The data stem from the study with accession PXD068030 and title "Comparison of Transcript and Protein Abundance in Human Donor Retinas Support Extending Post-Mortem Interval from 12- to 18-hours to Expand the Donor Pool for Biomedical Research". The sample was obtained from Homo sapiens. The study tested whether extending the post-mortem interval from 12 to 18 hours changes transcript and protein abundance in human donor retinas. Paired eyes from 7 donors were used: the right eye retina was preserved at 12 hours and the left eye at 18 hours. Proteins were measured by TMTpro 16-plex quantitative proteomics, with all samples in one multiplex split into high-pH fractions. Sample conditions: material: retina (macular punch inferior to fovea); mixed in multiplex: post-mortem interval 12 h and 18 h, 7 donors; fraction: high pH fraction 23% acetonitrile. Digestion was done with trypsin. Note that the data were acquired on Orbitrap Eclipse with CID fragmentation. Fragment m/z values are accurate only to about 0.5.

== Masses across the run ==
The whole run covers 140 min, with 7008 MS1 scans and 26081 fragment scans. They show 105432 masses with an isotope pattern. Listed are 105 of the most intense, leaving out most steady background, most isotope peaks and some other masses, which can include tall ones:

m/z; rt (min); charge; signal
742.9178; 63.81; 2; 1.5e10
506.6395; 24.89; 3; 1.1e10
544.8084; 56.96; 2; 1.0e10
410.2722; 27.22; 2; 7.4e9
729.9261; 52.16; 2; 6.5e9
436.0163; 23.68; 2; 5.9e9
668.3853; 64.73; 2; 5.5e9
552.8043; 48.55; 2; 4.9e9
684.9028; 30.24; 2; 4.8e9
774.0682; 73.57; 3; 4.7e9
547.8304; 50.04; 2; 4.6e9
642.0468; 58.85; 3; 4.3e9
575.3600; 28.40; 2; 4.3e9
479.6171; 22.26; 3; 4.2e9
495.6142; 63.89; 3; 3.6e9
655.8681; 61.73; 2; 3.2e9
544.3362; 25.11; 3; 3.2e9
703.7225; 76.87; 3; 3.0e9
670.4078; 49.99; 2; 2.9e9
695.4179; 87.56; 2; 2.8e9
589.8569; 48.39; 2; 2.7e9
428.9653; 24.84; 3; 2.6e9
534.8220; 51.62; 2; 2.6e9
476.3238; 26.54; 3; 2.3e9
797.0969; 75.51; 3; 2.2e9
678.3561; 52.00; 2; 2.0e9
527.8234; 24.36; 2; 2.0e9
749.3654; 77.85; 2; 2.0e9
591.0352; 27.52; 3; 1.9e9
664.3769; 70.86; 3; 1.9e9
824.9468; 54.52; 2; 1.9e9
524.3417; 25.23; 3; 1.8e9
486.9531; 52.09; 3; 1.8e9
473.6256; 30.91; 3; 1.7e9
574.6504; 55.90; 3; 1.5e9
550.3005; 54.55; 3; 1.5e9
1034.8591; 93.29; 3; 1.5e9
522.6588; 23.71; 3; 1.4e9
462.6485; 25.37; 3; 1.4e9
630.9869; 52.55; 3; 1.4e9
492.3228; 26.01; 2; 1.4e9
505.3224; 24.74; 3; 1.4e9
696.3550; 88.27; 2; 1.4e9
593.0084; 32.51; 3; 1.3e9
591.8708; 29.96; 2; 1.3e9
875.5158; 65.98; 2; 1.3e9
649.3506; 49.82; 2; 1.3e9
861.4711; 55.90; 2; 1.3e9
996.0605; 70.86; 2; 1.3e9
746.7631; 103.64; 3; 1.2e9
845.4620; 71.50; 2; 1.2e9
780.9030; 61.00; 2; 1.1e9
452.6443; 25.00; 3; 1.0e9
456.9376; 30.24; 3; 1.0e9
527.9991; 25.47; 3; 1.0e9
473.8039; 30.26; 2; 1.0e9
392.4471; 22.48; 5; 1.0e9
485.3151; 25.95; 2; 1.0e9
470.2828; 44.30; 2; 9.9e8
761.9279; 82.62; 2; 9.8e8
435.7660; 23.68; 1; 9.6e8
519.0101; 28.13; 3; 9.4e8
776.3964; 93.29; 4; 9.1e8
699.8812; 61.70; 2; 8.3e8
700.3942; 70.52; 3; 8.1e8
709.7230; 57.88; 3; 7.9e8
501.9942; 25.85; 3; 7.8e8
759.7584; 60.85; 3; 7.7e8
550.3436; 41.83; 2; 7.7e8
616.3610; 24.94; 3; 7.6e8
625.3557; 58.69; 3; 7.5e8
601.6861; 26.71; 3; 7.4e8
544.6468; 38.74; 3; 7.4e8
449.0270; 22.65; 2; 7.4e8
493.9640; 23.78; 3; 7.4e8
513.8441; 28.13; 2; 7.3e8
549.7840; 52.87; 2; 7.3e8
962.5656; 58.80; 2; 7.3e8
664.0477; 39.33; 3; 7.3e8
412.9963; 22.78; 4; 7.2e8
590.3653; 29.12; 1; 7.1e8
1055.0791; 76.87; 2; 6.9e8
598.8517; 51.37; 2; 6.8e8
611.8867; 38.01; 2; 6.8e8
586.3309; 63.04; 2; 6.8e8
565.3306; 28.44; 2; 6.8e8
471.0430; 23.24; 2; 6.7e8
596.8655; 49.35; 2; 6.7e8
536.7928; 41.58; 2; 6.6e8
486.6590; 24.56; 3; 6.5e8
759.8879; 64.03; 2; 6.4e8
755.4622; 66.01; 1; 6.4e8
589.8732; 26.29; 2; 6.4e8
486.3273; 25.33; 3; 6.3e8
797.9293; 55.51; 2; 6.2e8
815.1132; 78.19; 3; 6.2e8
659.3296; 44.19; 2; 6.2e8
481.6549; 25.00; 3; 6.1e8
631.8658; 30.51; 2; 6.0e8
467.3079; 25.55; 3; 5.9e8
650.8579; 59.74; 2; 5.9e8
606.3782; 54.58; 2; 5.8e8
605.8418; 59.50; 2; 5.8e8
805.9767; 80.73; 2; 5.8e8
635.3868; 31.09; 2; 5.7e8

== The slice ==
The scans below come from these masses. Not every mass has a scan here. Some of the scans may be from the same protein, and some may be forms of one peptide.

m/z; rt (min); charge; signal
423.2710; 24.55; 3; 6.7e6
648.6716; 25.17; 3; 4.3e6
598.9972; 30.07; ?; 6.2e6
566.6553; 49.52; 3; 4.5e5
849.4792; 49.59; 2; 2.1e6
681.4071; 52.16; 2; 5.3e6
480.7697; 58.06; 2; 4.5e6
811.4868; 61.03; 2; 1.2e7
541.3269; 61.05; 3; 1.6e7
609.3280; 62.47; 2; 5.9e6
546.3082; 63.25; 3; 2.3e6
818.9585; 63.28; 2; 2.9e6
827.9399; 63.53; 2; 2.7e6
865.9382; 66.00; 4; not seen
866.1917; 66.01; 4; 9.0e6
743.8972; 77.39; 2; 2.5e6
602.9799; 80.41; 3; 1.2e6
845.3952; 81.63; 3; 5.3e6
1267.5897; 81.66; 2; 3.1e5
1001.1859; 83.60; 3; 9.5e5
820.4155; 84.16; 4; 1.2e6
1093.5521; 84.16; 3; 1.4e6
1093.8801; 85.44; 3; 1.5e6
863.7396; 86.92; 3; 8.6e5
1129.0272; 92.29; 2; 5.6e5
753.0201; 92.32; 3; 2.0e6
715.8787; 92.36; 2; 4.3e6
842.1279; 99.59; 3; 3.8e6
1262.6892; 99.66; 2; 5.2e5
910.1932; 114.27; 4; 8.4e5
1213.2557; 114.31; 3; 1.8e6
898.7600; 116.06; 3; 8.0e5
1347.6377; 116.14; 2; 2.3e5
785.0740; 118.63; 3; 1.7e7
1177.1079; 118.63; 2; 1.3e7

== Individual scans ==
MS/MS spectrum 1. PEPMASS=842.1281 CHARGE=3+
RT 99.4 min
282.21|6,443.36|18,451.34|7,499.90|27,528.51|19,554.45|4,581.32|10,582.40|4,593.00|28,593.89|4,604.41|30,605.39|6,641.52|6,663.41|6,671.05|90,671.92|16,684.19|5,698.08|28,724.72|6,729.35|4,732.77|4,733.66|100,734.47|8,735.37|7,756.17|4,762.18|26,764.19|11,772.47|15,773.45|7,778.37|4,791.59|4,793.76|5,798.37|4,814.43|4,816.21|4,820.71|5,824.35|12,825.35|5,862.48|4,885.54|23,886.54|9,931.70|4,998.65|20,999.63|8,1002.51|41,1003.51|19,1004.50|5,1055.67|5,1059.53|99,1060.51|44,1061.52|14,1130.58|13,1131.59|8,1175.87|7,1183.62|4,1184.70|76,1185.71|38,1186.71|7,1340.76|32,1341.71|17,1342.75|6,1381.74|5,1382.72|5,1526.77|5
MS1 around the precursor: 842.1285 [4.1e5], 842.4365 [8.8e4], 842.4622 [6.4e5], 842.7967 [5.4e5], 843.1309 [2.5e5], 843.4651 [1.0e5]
Putative peptide: [TMTpro]-EAVPALLGEPLAGPELDEMLR
Conf.: 99%
Peaks accounted for:
* 663.41 = y5
* 1002.51 = y8
* 1059.53 = y9
* 1130.58 = y10
* 1340.76 = y12
* 671.05 = y12++
* 1526.77 = y14
* 764.19 = y14++
* 820.71 = y15++
* 604.41 = b3
* 772.47 = b5
* 885.54 = b6
* 443.36 = b6++
* 998.65 = b7
* 499.90 = b7++
* 1055.67 = b8
* 528.51 = b8++
* 1184.70 = b9
* 593.00 = b9++
* 641.52 = b10++
* 698.08 = b11++
* 733.66 = b12++
* 762.18 = b13++
* 931.70 = b16++
* 1175.87 = b20++
* 605.39 = b3 M+1
* 773.45 = b5 M+1
* 886.54 = b6 M+1
* 999.63 = b7 M+1
* 1003.51 = y8 M+1
* 1060.51 = y9 M+1
* 1131.59 = y10 M+1
* 1185.71 = b9 M+1
* 1341.71 = y12 M+1

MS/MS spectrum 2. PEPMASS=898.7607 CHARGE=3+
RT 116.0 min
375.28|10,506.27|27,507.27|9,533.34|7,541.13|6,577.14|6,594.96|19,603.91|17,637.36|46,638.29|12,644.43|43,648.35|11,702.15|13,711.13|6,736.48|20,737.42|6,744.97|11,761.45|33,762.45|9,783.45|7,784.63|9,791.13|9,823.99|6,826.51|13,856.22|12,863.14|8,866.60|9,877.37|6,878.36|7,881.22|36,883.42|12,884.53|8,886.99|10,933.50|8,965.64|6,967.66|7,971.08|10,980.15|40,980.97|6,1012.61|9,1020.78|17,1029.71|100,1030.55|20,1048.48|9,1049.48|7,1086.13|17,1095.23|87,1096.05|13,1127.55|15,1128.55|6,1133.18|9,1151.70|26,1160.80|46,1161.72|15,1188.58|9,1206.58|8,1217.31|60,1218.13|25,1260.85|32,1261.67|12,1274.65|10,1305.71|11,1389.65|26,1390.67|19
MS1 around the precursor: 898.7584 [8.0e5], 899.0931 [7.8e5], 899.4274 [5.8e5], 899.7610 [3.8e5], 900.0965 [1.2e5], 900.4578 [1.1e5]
Putative peptide: [TMTpro]-EVDLN[Deamidated]GDGTVDFDEFVMMLSR
Conf.: 95%
Peaks accounted for:
* 375.28 = y3
* 506.27 = y4
* 637.36 = y5
* 736.48 = y6
* 883.42 = y7
* 1012.61 = y8
* 1127.55 = y9
* 1274.65 = y10
* 1389.65 = y11
* 744.97 = y12++
* 823.99 = y14++
* 881.22 = y15++
* 967.66 = y17++
* 533.34 = b2
* 648.35 = b3
* 761.45 = b4
* 933.50 = b6
* 1048.48 = b7
* 1206.58 = b9
* 1305.71 = b10
* 711.13 = b11++
* 784.63 = b12++
* 980.15 = b15++
* 1029.71 = b16++
* 1095.23 = b17++
* 1160.80 = b18++
* 1217.31 = b19++
* 1260.85 = b20++
* 1188.58 = b9-H2O
* 644.43 = b10-H2O++
* 971.08 = b15-H2O++
* 1086.13 = b17-H2O++
* 1151.70 = b18-H2O++
* 507.27 = y4 M+1
* 638.29 = y5 M+1
* 737.42 = y6 M+1
* 762.45 = b4 M+1
* 884.53 = y7 M+1
* 1049.48 = b7 M+1
* 1128.55 = y9 M+1
* 1390.67 = y11 M+1

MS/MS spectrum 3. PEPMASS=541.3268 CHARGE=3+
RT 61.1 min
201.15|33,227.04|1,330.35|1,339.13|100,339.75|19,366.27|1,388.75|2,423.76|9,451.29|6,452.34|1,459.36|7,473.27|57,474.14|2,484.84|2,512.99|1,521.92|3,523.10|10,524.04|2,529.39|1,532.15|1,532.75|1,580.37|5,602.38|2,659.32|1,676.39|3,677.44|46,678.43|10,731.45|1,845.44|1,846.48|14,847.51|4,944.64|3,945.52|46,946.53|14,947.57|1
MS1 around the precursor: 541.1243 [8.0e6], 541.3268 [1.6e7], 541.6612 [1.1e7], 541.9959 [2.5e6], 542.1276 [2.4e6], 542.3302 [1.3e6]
Putative peptide: [TMTpro]-IALEDVPEK[TMTpro]
Conf.: 99%
Peaks accounted for:
* 451.29 = y1
* 580.37 = y2
* 677.44 = y3
* 339.13 = y3++
* 602.38 = b3
* 731.45 = b4
* 846.48 = b5
* 423.76 = b5++
* 945.52 = b6
* 473.27 = b6++
* 521.92 = b7++
* 452.34 = y1 M+1
* 678.43 = y3 M+1
* 847.51 = b5 M+1
* 946.53 = b6 M+1

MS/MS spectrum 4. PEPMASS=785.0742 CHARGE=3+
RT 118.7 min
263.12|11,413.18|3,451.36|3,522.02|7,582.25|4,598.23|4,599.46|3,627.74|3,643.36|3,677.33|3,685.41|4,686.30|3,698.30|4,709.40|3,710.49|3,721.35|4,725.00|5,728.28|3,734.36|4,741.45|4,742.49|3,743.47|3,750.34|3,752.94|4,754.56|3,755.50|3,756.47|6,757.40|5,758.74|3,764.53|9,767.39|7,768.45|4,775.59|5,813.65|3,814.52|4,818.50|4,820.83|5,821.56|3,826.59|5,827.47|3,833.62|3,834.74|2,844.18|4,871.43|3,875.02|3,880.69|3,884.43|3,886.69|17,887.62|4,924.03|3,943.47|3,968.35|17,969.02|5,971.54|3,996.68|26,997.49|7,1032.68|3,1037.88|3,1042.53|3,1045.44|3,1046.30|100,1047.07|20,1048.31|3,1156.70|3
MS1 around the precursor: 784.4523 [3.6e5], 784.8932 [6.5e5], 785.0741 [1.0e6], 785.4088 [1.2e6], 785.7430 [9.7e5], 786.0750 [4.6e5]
Putative peptide: [TMTpro]-DNNPVVVLENELMYGVPF
Conf.: 90%
Peaks accounted for:
* 263.12 = y2
* 582.25 = y5
* 943.47 = b6
* 1042.53 = b7
* 764.53 = b11++
* 886.69 = b13++
* 968.35 = b14++
* 996.68 = b15++
* 1046.30 = b16++

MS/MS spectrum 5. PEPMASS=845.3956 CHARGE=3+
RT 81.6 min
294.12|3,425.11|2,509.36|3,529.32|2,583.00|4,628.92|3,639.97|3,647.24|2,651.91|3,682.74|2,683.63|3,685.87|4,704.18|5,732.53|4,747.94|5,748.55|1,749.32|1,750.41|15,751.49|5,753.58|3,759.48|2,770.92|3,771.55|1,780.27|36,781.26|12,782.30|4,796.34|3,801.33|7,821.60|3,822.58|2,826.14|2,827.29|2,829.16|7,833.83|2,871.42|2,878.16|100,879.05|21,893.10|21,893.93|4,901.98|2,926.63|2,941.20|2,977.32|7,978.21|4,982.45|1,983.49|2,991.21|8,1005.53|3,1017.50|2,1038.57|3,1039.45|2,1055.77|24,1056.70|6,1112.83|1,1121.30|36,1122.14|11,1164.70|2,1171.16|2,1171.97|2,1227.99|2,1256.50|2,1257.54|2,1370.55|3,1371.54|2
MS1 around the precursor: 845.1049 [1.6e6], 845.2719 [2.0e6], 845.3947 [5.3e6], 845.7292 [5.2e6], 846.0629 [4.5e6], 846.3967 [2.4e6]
Putative peptide: [TMTpro]-QMSVPGIFNPHEIPEEMC[Carbamidomethyl]D
Conf.: 99%
Peaks accounted for:
* 294.12 = y2
* 425.11 = y3
* 780.27 = y6
* 1256.50 = y10
* 628.92 = y10++
* 1370.55 = y11
* 685.87 = y11++
* 759.48 = y12++
* 893.10 = y15++
* 750.41 = b4
* 639.97 = b9++
* 821.60 = b12++
* 878.16 = b13++
* 926.63 = b14++
* 991.21 = b15++
* 1055.77 = b16++
* 1121.30 = b17++
* 751.49 = b4 M+1
* 781.26 = y6 M+1
* 1257.54 = y10 M+1
* 1371.54 = y11 M+1

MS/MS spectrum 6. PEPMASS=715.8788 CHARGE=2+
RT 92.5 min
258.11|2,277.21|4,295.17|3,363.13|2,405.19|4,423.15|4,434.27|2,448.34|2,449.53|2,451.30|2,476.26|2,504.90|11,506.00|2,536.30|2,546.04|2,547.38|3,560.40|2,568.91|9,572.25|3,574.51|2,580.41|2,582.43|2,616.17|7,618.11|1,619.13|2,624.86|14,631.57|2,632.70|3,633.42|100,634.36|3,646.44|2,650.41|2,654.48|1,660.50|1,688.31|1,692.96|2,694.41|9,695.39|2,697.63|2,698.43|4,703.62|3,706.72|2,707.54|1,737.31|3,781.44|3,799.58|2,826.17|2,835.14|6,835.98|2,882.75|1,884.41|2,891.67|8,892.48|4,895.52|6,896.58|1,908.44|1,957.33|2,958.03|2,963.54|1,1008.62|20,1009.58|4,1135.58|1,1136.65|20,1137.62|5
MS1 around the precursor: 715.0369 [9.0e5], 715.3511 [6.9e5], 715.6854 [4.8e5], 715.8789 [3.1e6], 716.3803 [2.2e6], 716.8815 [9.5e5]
Putative peptide: [TMTpro]-ELFSNLQEF
Conf.: 99%
Peaks accounted for:
* 295.17 = y2
* 423.15 = y3
* 737.31 = y6
* 434.27 = b1
* 547.38 = b2
* 694.41 = b3
* 781.44 = b4
* 895.52 = b5
* 1008.62 = b6
* 1136.65 = b7
* 277.21 = y2-H2O
* 405.19 = y3-H2O
* 633.42 = y5-NH3 or b8++
* 695.39 = b3 M+1
* 896.58 = b5 M+1
* 1009.58 = b6 M+1
* 1137.62 = b7 M+1

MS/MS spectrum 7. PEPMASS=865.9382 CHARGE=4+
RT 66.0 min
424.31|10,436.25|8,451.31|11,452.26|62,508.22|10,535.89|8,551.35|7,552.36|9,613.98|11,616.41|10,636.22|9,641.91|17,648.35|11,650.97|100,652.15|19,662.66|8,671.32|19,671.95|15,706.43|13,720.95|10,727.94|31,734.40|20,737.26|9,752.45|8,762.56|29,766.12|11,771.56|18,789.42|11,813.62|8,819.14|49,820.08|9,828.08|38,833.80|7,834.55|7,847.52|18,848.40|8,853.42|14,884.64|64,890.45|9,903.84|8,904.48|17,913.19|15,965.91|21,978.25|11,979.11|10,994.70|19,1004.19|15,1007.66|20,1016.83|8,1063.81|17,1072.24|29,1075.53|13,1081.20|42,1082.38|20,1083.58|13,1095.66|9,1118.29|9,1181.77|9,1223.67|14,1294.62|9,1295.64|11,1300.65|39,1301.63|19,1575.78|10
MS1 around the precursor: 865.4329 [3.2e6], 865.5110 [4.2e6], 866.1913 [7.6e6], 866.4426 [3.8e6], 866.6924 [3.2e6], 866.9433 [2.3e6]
Putative peptide: [TMTpro]-LSGVQDGHQDISLLYTEPGAGQTHTAASFR
Conf.: 99%
Peaks accounted for:
* 551.35 = y5
* 890.45 = y8
* 1075.53 = y10
* 1300.65 = y13
* 650.97 = y13++
* 766.12 = y15++
* 847.52 = y16++
* 903.84 = y17++
* 1004.19 = y19++
* 1118.29 = y21++
* 853.42 = y24+++
* 904.48 = b6
* 613.98 = b9++
* 671.32 = b10++
* 727.94 = b11++
* 828.08 = b13++
* 884.64 = b14++
* 965.91 = b15++
* 1016.83 = b16++
* 1081.20 = b17++
* 1007.66 = b16-H2O++
* 1072.24 = b17-H2O++
* 771.56 = b12++ or b5-H2O
* 789.42 = y7 or b5
* 1301.63 = y13 M+1

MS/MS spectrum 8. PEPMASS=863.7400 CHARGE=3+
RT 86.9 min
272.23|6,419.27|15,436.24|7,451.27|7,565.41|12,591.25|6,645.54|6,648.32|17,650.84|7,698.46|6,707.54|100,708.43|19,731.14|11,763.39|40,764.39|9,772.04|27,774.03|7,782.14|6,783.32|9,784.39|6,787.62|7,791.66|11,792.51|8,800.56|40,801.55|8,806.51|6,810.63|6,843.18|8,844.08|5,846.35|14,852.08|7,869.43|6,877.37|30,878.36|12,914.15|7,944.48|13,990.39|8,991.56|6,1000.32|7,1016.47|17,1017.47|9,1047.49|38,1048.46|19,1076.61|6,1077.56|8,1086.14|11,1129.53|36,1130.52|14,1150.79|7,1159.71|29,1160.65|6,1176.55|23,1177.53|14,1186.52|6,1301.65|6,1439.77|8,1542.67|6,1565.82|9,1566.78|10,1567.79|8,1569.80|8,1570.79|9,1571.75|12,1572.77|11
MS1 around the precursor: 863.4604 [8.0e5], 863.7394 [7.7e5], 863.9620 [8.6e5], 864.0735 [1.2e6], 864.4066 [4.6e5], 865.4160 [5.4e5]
Putative peptide: [TMTpro]-MTC[Carbamidomethyl]GDFIGNLEGLNDGGDFPR
Conf.: 99%
Peaks accounted for:
* 272.23 = y2
* 419.27 = y3
* 591.25 = y5
* 648.32 = y6
* 763.39 = y7
* 877.37 = y8
* 990.39 = y9
* 1047.49 = y10
* 1176.55 = y11
* 645.54 = y12++
* 731.14 = y14++
* 787.62 = y15++
* 1077.56 = y20++
* 436.24 = b1
* 869.43 = b5
* 1016.47 = b6
* 1129.53 = b7
* 565.41 = b7++
* 1186.52 = b8
* 650.84 = b9++
* 707.54 = b10++
* 1542.67 = b11
* 772.04 = b11++
* 800.56 = b12++
* 914.15 = b14++
* 1086.14 = b18++
* 1159.71 = b19++
* 852.08 = y16-H2O++
* 698.46 = b10-H2O++
* 791.66 = b12-H2O++
* 1571.75 = a12
* 764.39 = y7 M+1
* 878.36 = y8 M+1
* 991.56 = y9 M+1
* 1017.47 = b6 M+1
* 1048.46 = y10 M+1
* 1130.52 = b7 M+1
* 1177.53 = y11 M+1

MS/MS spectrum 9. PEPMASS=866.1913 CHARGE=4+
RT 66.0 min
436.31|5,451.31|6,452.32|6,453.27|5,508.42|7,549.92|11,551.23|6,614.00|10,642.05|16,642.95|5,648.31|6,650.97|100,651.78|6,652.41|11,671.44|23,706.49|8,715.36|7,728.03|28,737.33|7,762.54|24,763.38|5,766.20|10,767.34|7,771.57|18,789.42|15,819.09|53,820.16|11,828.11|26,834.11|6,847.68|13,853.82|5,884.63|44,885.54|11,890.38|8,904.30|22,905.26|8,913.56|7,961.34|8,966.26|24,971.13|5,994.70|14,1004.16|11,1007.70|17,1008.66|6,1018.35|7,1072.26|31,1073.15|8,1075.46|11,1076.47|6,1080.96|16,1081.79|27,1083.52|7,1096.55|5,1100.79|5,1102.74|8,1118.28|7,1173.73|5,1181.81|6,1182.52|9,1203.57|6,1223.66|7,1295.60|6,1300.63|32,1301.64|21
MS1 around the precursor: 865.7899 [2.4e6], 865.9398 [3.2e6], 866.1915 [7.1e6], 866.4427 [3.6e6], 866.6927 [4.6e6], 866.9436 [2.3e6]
Putative peptide: [TMTpro]-LSGVQDGHQDISLLYTEPGAGQTHTAASFR via the M+1 peak
Conf.: 99%
Peaks accounted for:
* 551.23 = y5
* 652.41 = y6
* 890.38 = y8
* 1075.46 = y10
* 1203.57 = y12
* 1300.63 = y13
* 650.97 = y13++
* 715.36 = y14++
* 766.20 = y15++
* 1004.16 = y19++
* 1182.52 = y22++
* 549.92 = b8++
* 614.00 = b9++
* 671.44 = b10++
* 728.03 = b11++
* 771.57 = b12++
* 828.11 = b13++
* 884.63 = b14++
* 966.26 = b15++
* 1080.96 = b17++
* 819.09 = b13-H2O++
* 1007.70 = b16-H2O++
* 1072.26 = b17-H2O++
* 789.42 = b5 or y7
* 904.30 = y17++ or b6
* 1076.47 = y10 M+1
* 1301.64 = y13 M+1

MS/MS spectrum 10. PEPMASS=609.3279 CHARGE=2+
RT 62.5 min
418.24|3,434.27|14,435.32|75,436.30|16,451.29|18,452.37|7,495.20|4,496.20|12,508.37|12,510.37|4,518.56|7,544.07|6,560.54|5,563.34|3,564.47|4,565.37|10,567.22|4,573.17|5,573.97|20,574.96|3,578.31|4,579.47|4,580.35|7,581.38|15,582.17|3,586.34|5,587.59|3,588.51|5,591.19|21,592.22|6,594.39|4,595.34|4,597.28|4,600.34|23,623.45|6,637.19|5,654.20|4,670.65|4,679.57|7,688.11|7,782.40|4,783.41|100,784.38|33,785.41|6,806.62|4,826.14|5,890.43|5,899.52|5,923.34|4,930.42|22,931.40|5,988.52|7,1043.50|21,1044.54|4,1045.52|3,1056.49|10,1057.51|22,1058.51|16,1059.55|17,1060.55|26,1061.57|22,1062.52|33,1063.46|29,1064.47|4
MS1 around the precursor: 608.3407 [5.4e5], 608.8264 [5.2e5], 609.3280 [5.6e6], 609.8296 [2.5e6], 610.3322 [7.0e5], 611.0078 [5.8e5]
Putative peptide: [TMTpro]-EFSDFIR
Conf.: 85%
Peaks accounted for:
* 435.32 = y3
* 784.38 = y6
* 434.27 = b1
* 581.38 = b2
* 783.41 = b4
* 930.42 = b5
* 1043.50 = b6
* 418.24 = y3-NH3
* 563.34 = b2-H2O
* 600.34 = parent-H2O++
* 436.30 = y3 M+1
* 785.41 = y6 M+1
* 931.40 = b5 M+1
* 1044.54 = b6 M+1

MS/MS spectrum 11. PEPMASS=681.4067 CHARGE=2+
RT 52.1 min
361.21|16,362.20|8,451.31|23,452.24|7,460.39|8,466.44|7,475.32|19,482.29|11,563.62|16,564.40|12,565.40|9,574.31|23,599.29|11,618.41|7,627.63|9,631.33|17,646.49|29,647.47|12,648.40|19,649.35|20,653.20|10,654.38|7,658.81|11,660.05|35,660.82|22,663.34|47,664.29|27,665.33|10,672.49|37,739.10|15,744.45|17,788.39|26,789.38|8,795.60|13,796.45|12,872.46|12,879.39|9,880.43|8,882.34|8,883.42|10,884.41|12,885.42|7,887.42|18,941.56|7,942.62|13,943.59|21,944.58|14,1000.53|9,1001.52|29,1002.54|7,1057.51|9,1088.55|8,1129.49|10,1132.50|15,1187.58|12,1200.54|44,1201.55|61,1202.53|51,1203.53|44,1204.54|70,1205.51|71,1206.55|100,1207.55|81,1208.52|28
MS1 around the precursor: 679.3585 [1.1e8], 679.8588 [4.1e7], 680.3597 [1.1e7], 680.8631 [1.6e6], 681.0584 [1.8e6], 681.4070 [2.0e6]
Putative peptide: [TMTpro]-GLVGLQESVR
Conf.: 90%
Peaks accounted for:
* 361.21 = y3
* 618.41 = y5
* 788.39 = y7
* 887.42 = y8
* 1000.53 = y9
* 362.20 = b1
* 475.32 = b2
* 574.31 = b3
* 631.33 = b4
* 744.45 = b5
* 872.46 = b6
* 1001.52 = b7
* 1088.55 = b8
* 1187.58 = b9
* 672.49 = parent-H2O++
* 789.38 = y7 M+1
* 1002.54 = b7 M+1

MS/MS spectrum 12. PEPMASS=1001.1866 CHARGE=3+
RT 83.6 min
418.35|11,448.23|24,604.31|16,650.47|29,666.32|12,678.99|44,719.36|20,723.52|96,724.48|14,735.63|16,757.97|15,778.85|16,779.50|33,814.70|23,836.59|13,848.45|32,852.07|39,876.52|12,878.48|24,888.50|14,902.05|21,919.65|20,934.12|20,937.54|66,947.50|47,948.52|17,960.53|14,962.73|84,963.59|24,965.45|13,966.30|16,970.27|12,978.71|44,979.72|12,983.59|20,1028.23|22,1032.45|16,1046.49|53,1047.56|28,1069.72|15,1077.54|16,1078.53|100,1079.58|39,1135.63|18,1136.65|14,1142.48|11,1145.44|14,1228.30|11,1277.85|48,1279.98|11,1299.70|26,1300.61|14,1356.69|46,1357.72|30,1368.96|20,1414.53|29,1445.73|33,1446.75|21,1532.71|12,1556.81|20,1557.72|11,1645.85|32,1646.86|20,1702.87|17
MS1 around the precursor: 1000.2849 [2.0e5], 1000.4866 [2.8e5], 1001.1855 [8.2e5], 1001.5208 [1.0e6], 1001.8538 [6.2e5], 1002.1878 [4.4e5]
Putative peptide: [TMTpro]-IGQN[Deamidated]C[Carbamidomethyl]SIGPNVSLGPGVVVEDGVC[Carbamidomethyl]IR
Conf.: 85%
Other possibilities: [TMTpro]-IGQ[Deamidated]NC[Carbamidomethyl]SIGPNVSLGPGVVVEDGVC[Carbamidomethyl]IR (15%)
Fragments explained for the leading candidate:
* 448.23 = y3
* 604.31 = y5
* 719.36 = y6
* 848.45 = y7
* 947.50 = y8
* 1046.49 = y9
* 1299.70 = y12
* 650.47 = y12++
* 1356.69 = y13
* 678.99 = y13++
* 735.63 = y14++
* 1556.81 = y15
* 778.85 = y15++
* 934.12 = y18++
* 962.73 = y19++
* 418.35 = b1
* 878.48 = b5
* 965.45 = b6
* 1078.53 = b7
* 1135.63 = b8
* 1445.73 = b11
* 723.52 = b11++
* 1532.71 = b12
* 1645.85 = b13
* 1702.87 = b14
* 852.07 = b14++
* 978.71 = b17++
* 1028.23 = b18++
* 1077.54 = b19++
* 1228.30 = b22++
* 1277.85 = b23++
* 1414.53 = b25++
* 876.52 = y17-H2O++
* 1142.48 = y22++ or b20++
* 948.52 = y8 M+1
* 1047.56 = y9 M+1
* 1079.58 = b7 M+1
* 1136.65 = b8 M+1
* 1300.61 = y12 M+1
* 1446.75 = b11 M+1
* 1557.72 = y15 M+1
* 1646.86 = b13 M+1

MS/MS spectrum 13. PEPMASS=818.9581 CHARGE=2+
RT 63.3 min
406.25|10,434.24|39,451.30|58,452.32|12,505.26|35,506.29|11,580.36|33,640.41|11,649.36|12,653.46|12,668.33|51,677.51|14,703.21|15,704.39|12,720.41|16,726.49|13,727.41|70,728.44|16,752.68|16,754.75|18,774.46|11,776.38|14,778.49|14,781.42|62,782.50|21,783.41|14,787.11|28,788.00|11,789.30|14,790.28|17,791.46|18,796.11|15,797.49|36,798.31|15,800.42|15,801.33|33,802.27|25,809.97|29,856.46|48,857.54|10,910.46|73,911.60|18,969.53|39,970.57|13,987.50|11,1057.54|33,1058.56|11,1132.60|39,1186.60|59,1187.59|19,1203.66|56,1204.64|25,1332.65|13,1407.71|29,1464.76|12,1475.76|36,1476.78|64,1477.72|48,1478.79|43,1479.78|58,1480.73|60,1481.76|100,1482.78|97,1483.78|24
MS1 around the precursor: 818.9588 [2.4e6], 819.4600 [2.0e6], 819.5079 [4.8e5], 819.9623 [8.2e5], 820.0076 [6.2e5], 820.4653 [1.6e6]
Putative peptide: [TMTpro]-EAYLEFEK[TMTpro]
Conf.: 99%
Peaks accounted for:
* 451.30 = y1
* 580.36 = y2
* 727.41 = y3
* 856.46 = y4
* 969.53 = y5
* 1132.60 = y6
* 1203.66 = y7
* 434.24 = b1
* 505.26 = b2
* 668.33 = b3
* 781.42 = b4
* 910.46 = b5
* 1057.54 = b6
* 1186.60 = b7
* 406.25 = a1
* 640.41 = a3
* 809.97 = parent-H2O++
* 452.32 = y1 M+1
* 506.29 = b2 M+1
* 728.44 = y3 M+1
* 782.50 = b4 M+1
* 857.54 = y4 M+1
* 911.60 = b5 M+1
* 970.57 = y5 M+1
* 1058.56 = b6 M+1
* 1187.59 = b7 M+1
* 1204.64 = y7 M+1

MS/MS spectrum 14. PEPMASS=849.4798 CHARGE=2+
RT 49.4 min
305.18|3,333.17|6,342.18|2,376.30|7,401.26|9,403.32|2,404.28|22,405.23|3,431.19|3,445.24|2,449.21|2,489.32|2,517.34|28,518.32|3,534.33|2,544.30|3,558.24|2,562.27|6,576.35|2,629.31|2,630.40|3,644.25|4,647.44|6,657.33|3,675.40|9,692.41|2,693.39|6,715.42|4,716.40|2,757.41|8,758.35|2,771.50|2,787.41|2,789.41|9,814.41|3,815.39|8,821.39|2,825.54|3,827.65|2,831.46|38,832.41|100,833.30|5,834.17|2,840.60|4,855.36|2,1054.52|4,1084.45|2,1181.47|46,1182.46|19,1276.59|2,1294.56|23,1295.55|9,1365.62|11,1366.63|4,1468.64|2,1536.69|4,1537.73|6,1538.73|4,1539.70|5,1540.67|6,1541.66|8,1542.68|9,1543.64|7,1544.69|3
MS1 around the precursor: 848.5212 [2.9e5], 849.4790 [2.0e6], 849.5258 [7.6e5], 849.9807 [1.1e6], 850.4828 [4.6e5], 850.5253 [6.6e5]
Putative peptide: [TMTpro]-VLPTQPNPVDASR
Conf.: 99%
Peaks accounted for:
* 333.17 = y3
* 644.25 = y6
* 1181.47 = y11
* 1294.56 = y12
* 404.28 = b1
* 517.34 = b2
* 715.42 = b4
* 1054.52 = b7
* 1365.62 = b10
* 431.19 = y4-NH3
* 1276.59 = y12-H2O
* 825.54 = b5-H2O
* 376.30 = a1
* 489.32 = a2
* 815.39 = a5
* 840.60 = parent-H2O++
* 405.23 = b1 M+1
* 518.32 = b2 M+1
* 716.40 = b4 M+1
* 1182.46 = y11 M+1
* 1295.55 = y12 M+1
* 1366.63 = b10 M+1

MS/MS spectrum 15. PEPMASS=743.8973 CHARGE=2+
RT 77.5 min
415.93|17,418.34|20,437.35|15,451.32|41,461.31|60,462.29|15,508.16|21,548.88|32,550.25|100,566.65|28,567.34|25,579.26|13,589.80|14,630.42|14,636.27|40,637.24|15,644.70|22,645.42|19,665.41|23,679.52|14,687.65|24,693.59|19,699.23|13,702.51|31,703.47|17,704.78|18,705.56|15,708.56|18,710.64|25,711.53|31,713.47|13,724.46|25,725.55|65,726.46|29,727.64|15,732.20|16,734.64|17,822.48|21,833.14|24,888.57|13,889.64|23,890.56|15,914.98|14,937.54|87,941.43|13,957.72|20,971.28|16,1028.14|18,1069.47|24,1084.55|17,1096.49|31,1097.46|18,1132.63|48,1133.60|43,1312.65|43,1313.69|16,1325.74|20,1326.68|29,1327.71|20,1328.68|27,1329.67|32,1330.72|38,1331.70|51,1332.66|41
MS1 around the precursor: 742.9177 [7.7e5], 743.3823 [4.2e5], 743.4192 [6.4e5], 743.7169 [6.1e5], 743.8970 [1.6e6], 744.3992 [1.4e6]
Putative peptide: [TMTpro]-LQFEDFIDR
Conf.: 99%
Peaks accounted for:
* 550.25 = y4
* 941.43 = y7
* 1069.47 = y8
* 418.34 = b1
* 693.59 = b3
* 822.48 = b4
* 937.54 = b5
* 1084.55 = b6
* 1312.65 = b8
* 665.41 = a3 or y5
* 1313.69 = b8 M+1

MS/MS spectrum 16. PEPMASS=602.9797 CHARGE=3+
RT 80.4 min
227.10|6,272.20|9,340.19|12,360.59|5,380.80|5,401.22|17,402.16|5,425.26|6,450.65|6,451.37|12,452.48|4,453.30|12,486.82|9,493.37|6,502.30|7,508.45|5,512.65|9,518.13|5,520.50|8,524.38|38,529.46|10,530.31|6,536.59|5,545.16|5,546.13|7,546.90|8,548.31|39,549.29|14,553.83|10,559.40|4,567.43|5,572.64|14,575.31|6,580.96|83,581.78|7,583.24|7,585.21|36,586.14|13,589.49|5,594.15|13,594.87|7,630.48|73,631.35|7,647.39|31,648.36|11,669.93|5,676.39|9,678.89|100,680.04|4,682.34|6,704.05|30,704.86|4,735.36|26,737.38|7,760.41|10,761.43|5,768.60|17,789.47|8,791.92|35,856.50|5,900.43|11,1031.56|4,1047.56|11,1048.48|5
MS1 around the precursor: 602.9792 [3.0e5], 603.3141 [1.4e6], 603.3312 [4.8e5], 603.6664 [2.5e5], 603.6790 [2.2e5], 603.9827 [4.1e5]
Putative peptide: [TMTpro]-DSTEYFIVFEPR
Conf.: 99%
Peaks accounted for:
* 272.20 = y2
* 401.22 = y3
* 548.31 = y4
* 647.39 = y5
* 760.41 = y6
* 380.80 = y6++
* 737.38 = b4
* 900.43 = b5
* 1047.56 = b6
* 524.38 = b6++
* 580.96 = b7++
* 630.48 = b8++
* 704.05 = b9++
* 768.60 = b10++
* 402.16 = y3 M+1
* 549.29 = y4 M+1
* 648.36 = y5 M+1
* 761.43 = y6 M+1
* 1048.48 = b6 M+1

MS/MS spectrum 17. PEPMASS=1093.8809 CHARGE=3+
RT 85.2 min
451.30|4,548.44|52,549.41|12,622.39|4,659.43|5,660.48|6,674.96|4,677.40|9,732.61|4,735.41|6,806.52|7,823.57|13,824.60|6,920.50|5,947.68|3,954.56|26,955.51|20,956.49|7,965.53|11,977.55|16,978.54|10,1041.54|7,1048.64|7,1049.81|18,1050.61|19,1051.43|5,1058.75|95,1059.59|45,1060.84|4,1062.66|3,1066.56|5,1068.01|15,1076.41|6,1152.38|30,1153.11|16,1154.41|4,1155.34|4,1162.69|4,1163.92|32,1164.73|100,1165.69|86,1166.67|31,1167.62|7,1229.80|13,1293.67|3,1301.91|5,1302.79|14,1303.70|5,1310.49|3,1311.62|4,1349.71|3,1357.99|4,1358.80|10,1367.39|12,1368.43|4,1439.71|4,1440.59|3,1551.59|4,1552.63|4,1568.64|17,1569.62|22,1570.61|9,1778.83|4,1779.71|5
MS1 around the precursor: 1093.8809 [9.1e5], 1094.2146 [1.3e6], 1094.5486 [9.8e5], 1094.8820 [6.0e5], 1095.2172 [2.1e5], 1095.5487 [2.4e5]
Putative peptide: [TMTpro]-LLEYMPLPPEEAEN[Deamidated]GENAGNEEPK[TMTpro]
Conf.: 85%
Other possibilities: [TMTpro]-LLEYMPLPPEEAENGEN[Deamidated]AGNEEPK[TMTpro] (5%)
Fragments explained for the leading candidate:
* 451.30 = y1
* 548.44 = y2
* 677.40 = y3
* 806.52 = y4
* 920.50 = y5
* 977.55 = y6
* 1048.64 = y7
* 1162.69 = y8
* 674.96 = y10++
* 732.61 = y11++
* 1058.75 = y17++
* 1163.92 = y19++
* 823.57 = b4
* 954.56 = b5
* 1164.73 = b7
* 1358.80 = b9
* 1152.38 = b18++
* 659.43 = y3-H2O
* 1050.61 = b16-H2O++
* 549.41 = y2 M+1
* 824.60 = b4 M+1
* 955.51 = b5 M+1
* 978.54 = y6 M+1
* 1165.69 = b7 M+1

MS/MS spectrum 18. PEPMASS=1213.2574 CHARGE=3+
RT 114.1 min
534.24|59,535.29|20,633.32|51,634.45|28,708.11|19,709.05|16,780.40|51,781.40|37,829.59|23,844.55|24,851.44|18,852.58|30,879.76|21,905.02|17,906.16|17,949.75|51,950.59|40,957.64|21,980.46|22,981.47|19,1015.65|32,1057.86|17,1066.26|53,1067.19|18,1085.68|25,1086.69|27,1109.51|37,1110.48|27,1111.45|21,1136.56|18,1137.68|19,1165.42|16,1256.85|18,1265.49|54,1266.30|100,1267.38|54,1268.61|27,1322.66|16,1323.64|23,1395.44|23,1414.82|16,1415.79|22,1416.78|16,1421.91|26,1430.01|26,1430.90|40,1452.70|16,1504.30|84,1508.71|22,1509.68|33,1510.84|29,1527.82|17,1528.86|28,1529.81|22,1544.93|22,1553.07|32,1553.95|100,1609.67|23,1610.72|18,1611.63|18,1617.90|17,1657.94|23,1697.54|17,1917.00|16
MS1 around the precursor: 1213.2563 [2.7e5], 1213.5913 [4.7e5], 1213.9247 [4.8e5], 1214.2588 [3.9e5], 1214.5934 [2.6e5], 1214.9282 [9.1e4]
Putative peptide: [TMTpro]-FAQENELMFLETSALTGENVEEAFVQC[Carbamidomethyl]AR
Conf.: 90%
Peaks accounted for:
* 534.24 = y4
* 633.32 = y5
* 851.44 = y7
* 980.46 = y8
* 1109.51 = y9
* 1322.66 = y11
* 1508.71 = y13
* 1609.67 = y14
* 1136.56 = b7
* 1414.82 = b9
* 1527.82 = b10
* 1265.49 = b20++
* 1553.07 = b25++
* 1509.68 = b10-H2O
* 949.75 = b14-H2O++
* 780.40 = y6 or b4
* 1430.01 = y25++ or b23++
* 535.29 = y4 M+1
* 634.45 = y5 M+1
* 1110.48 = y9 M+1
* 1510.84 = b10-H2O M+1
* 1610.72 = y14 M+1

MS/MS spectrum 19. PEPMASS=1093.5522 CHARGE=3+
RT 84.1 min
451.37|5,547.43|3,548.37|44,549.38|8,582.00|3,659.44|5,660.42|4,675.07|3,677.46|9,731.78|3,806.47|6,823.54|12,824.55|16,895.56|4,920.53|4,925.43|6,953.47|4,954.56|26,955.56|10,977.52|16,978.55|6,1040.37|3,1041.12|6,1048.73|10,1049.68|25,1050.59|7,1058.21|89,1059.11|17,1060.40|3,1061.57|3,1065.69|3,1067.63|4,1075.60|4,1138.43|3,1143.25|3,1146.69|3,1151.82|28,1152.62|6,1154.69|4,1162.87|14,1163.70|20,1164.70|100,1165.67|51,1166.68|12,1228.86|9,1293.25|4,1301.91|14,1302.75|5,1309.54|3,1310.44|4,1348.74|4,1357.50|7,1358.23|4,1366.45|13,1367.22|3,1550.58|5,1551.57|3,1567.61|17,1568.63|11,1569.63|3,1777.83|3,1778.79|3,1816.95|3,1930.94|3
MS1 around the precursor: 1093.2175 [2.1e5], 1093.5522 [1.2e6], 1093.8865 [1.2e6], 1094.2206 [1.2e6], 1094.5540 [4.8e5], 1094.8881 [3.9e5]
Relative to scan 17, the neutral mass is about 0.99 Da lighter. Recurring here: scan 17's y1, y2, y3, y4, y5, y6, y7 and y10++.
Putative peptide: [TMTpro]-LLEYMPLPPEEAENGENAGNEEPK[TMTpro]
Conf.: 99%
Peaks accounted for:
* 451.37 = y1
* 548.37 = y2
* 677.46 = y3
* 806.47 = y4
* 920.53 = y5
* 977.52 = y6
* 1048.73 = y7
* 582.00 = y8++
* 1348.74 = y10
* 675.07 = y10++
* 1058.21 = y17++
* 1228.86 = y20++
* 1310.44 = y21++
* 823.54 = b4
* 954.56 = b5
* 1164.70 = b7
* 1816.95 = b13
* 1930.94 = b14
* 1151.82 = b18++
* 1301.91 = b21++
* 1366.45 = b22++
* 659.44 = y3-H2O
* 1146.69 = b7-H2O
* 1162.87 = y19++ or y8
* 549.38 = y2 M+1
* 955.56 = b5 M+1
* 978.55 = y6 M+1
* 1165.67 = b7 M+1

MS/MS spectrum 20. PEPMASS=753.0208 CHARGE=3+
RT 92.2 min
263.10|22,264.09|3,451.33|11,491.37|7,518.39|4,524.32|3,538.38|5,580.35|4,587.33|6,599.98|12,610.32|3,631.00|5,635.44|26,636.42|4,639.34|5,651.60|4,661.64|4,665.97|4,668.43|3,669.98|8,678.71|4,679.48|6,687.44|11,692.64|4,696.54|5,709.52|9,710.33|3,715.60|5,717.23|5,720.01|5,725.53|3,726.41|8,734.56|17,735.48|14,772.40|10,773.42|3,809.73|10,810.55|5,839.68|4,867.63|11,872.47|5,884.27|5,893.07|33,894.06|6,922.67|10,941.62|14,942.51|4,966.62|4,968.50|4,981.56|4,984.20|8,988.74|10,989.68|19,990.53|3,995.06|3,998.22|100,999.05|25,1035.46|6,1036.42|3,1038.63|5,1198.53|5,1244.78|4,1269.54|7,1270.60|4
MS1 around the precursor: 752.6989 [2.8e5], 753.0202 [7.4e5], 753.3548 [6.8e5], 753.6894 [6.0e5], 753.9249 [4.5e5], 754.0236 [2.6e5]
Putative peptide: [TMTpro]-SGMYEYYASEGQNPLPF
Conf.: 90%
Peaks accounted for:
* 263.10 = y2
* 587.33 = y5
* 772.40 = y7
* 580.35 = b3
* 872.47 = b5
* 1035.46 = b6
* 1198.53 = b7
* 599.98 = b7++
* 1269.54 = b8
* 635.44 = b8++
* 893.07 = b13++
* 941.62 = b14++
* 998.22 = b15++
* 734.56 = b10-H2O++
* 773.42 = y7 M+1
* 1036.42 = b6 M+1
* 1270.60 = b8 M+1

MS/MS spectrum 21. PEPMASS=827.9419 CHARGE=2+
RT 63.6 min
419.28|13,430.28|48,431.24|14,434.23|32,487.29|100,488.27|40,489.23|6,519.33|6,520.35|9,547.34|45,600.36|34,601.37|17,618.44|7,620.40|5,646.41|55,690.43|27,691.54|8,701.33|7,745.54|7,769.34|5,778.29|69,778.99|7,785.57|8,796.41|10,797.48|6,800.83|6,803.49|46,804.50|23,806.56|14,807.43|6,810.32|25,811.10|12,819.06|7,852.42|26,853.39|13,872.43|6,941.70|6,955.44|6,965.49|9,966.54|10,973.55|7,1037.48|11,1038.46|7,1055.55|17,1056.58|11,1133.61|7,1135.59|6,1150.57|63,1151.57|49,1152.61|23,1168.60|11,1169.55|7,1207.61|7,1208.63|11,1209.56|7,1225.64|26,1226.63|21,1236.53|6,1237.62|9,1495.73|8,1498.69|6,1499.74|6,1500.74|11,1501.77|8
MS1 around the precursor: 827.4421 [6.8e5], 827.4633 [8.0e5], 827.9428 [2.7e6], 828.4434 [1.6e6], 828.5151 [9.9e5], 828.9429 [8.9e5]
Putative peptide: [TMTpro]-NTGIIC[Trioxidation]TIGPASR
Conf.: 90%
Peaks accounted for:
* 430.28 = y4
* 487.29 = y5
* 600.36 = y6
* 701.33 = y7
* 852.42 = y8
* 965.49 = y9
* 1135.59 = y11
* 1236.53 = y12
* 419.28 = b1
* 520.35 = b2
* 690.43 = b4
* 803.49 = b5
* 1055.55 = b7
* 1168.60 = b8
* 1225.64 = b9
* 785.57 = b5-H2O
* 1037.48 = b7-H2O
* 1150.57 = b8-H2O
* 1207.61 = b9-H2O
* 1208.63 = b9-NH3
* 819.06 = parent-H2O++
* 431.24 = y4 M+1
* 488.27 = y5 M+1
* 601.37 = y6 M+1
* 691.54 = b4 M+1
* 804.50 = b5 M+1
* 853.39 = y8 M+1
* 1056.58 = b7 M+1
* 1151.57 = b8-H2O M+1
* 1169.55 = b8 M+1
* 1209.56 = b9-NH3 M+1
* 1226.63 = b9 M+1

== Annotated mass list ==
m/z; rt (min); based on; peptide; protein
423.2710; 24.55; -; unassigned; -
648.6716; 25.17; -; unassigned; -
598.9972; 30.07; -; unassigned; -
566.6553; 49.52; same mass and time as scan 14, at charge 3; [TMTpro]-VLPTQPNPVDASR; EMC1
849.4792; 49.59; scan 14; [TMTpro]-VLPTQPNPVDASR; EMC1
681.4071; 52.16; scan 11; [TMTpro]-GLVGLQESVR; EMC1
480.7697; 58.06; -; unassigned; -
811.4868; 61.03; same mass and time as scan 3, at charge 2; [TMTpro]-IALEDVPEK[TMTpro]; RNMT
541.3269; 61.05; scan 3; [TMTpro]-IALEDVPEK[TMTpro]; RNMT
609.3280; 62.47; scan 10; [TMTpro]-EFSDFIR; SMCHD1
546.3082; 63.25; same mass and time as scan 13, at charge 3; [TMTpro]-EAYLEFEK[TMTpro]; PSD
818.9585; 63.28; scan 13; [TMTpro]-EAYLEFEK[TMTpro]; PSD
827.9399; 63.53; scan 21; [TMTpro]-NTGIIC[Trioxidation]TIGPASR; PKM
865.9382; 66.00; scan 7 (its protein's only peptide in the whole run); [TMTpro]-LSGVQDGHQDISLLYTEPGAGQTHTAASFR; COL18A1 (rests on one peptide)
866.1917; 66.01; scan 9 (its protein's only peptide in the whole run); [TMTpro]-LSGVQDGHQDISLLYTEPGAGQTHTAASFR via the M+1 peak; COL18A1 (rests on one peptide)
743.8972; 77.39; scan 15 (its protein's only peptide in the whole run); [TMTpro]-LQFEDFIDR; TIPIN (rests on one peptide)
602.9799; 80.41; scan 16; [TMTpro]-DSTEYFIVFEPR; SMCHD1
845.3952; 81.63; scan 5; [TMTpro]-QMSVPGIFNPHEIPEEMC[Carbamidomethyl]D; XPO1
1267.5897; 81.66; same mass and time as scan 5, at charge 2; [TMTpro]-QMSVPGIFNPHEIPEEMC[Carbamidomethyl]D; XPO1
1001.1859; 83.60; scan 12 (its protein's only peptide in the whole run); [TMTpro]-IGQN[Deamidated]C[Carbamidomethyl]SIGPNVSLGPGVVVEDGVC[Carbamidomethyl]IR (site uncertain); GMPPB (rests on one peptide)
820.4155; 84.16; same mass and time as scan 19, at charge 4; [TMTpro]-LLEYMPLPPEEAENGENAGNEEPK[TMTpro]; API5
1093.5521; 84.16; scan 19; [TMTpro]-LLEYMPLPPEEAENGENAGNEEPK[TMTpro]; API5
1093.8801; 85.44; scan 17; [TMTpro]-LLEYMPLPPEEAEN[Deamidated]GENAGNEEPK[TMTpro] (site uncertain); API5
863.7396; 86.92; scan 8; [TMTpro]-MTC[Carbamidomethyl]GDFIGNLEGLNDGGDFPR; PSD
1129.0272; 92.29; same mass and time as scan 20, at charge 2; [TMTpro]-SGMYEYYASEGQNPLPF; SMCHD1
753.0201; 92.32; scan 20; [TMTpro]-SGMYEYYASEGQNPLPF; SMCHD1
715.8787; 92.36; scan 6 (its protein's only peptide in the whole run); [TMTpro]-ELFSNLQEF; TMT1A (rests on one peptide)
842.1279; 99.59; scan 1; [TMTpro]-EAVPALLGEPLAGPELDEMLR; CABP4
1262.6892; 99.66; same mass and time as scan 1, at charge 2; [TMTpro]-EAVPALLGEPLAGPELDEMLR; CABP4
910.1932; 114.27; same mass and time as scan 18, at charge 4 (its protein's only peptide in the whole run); [TMTpro]-FAQENELMFLETSALTGENVEEAFVQC[Carbamidomethyl]AR; RAB4A (rests on one peptide)
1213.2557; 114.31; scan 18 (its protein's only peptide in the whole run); [TMTpro]-FAQENELMFLETSALTGENVEEAFVQC[Carbamidomethyl]AR; RAB4A (rests on one peptide)
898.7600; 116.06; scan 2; [TMTpro]-EVDLN[Deamidated]GDGTVDFDEFVMMLSR; CABP4
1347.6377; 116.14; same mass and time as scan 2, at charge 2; [TMTpro]-EVDLN[Deamidated]GDGTVDFDEFVMMLSR; CABP4
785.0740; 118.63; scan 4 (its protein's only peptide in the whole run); [TMTpro]-DNNPVVVLENELMYGVPF; PDHB (rests on one peptide)
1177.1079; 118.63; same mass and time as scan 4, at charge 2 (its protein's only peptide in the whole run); [TMTpro]-DNNPVVVLENELMYGVPF; PDHB (rests on one peptide)

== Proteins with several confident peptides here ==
- Scans 1 and 2: 2 peptides of Calcium-binding protein 4 (CABP4, P57796). These scans cover residues 233-274 of its 275 residues.
- Scans 8 and 13: 2 peptides of PH and SEC7 domain-containing protein 1 (PSD, A5PKW4). These scans cover residues 673-693 and 942-949 of its 1024 residues.
- Scans 10, 16 and 20: 3 peptides of Structural maintenance of chromosomes flexible hinge domain-containing protein 1 (SMCHD1, A6NHR9). These scans cover residues 127-143, 1240-1246 and 1585-1596 of its 2005 residues.
- Scans 11 and 14: 2 peptides of ER membrane protein complex subunit 1 (EMC1, Q8N766). These scans cover residues 132-141 and 276-288 of its 993 residues.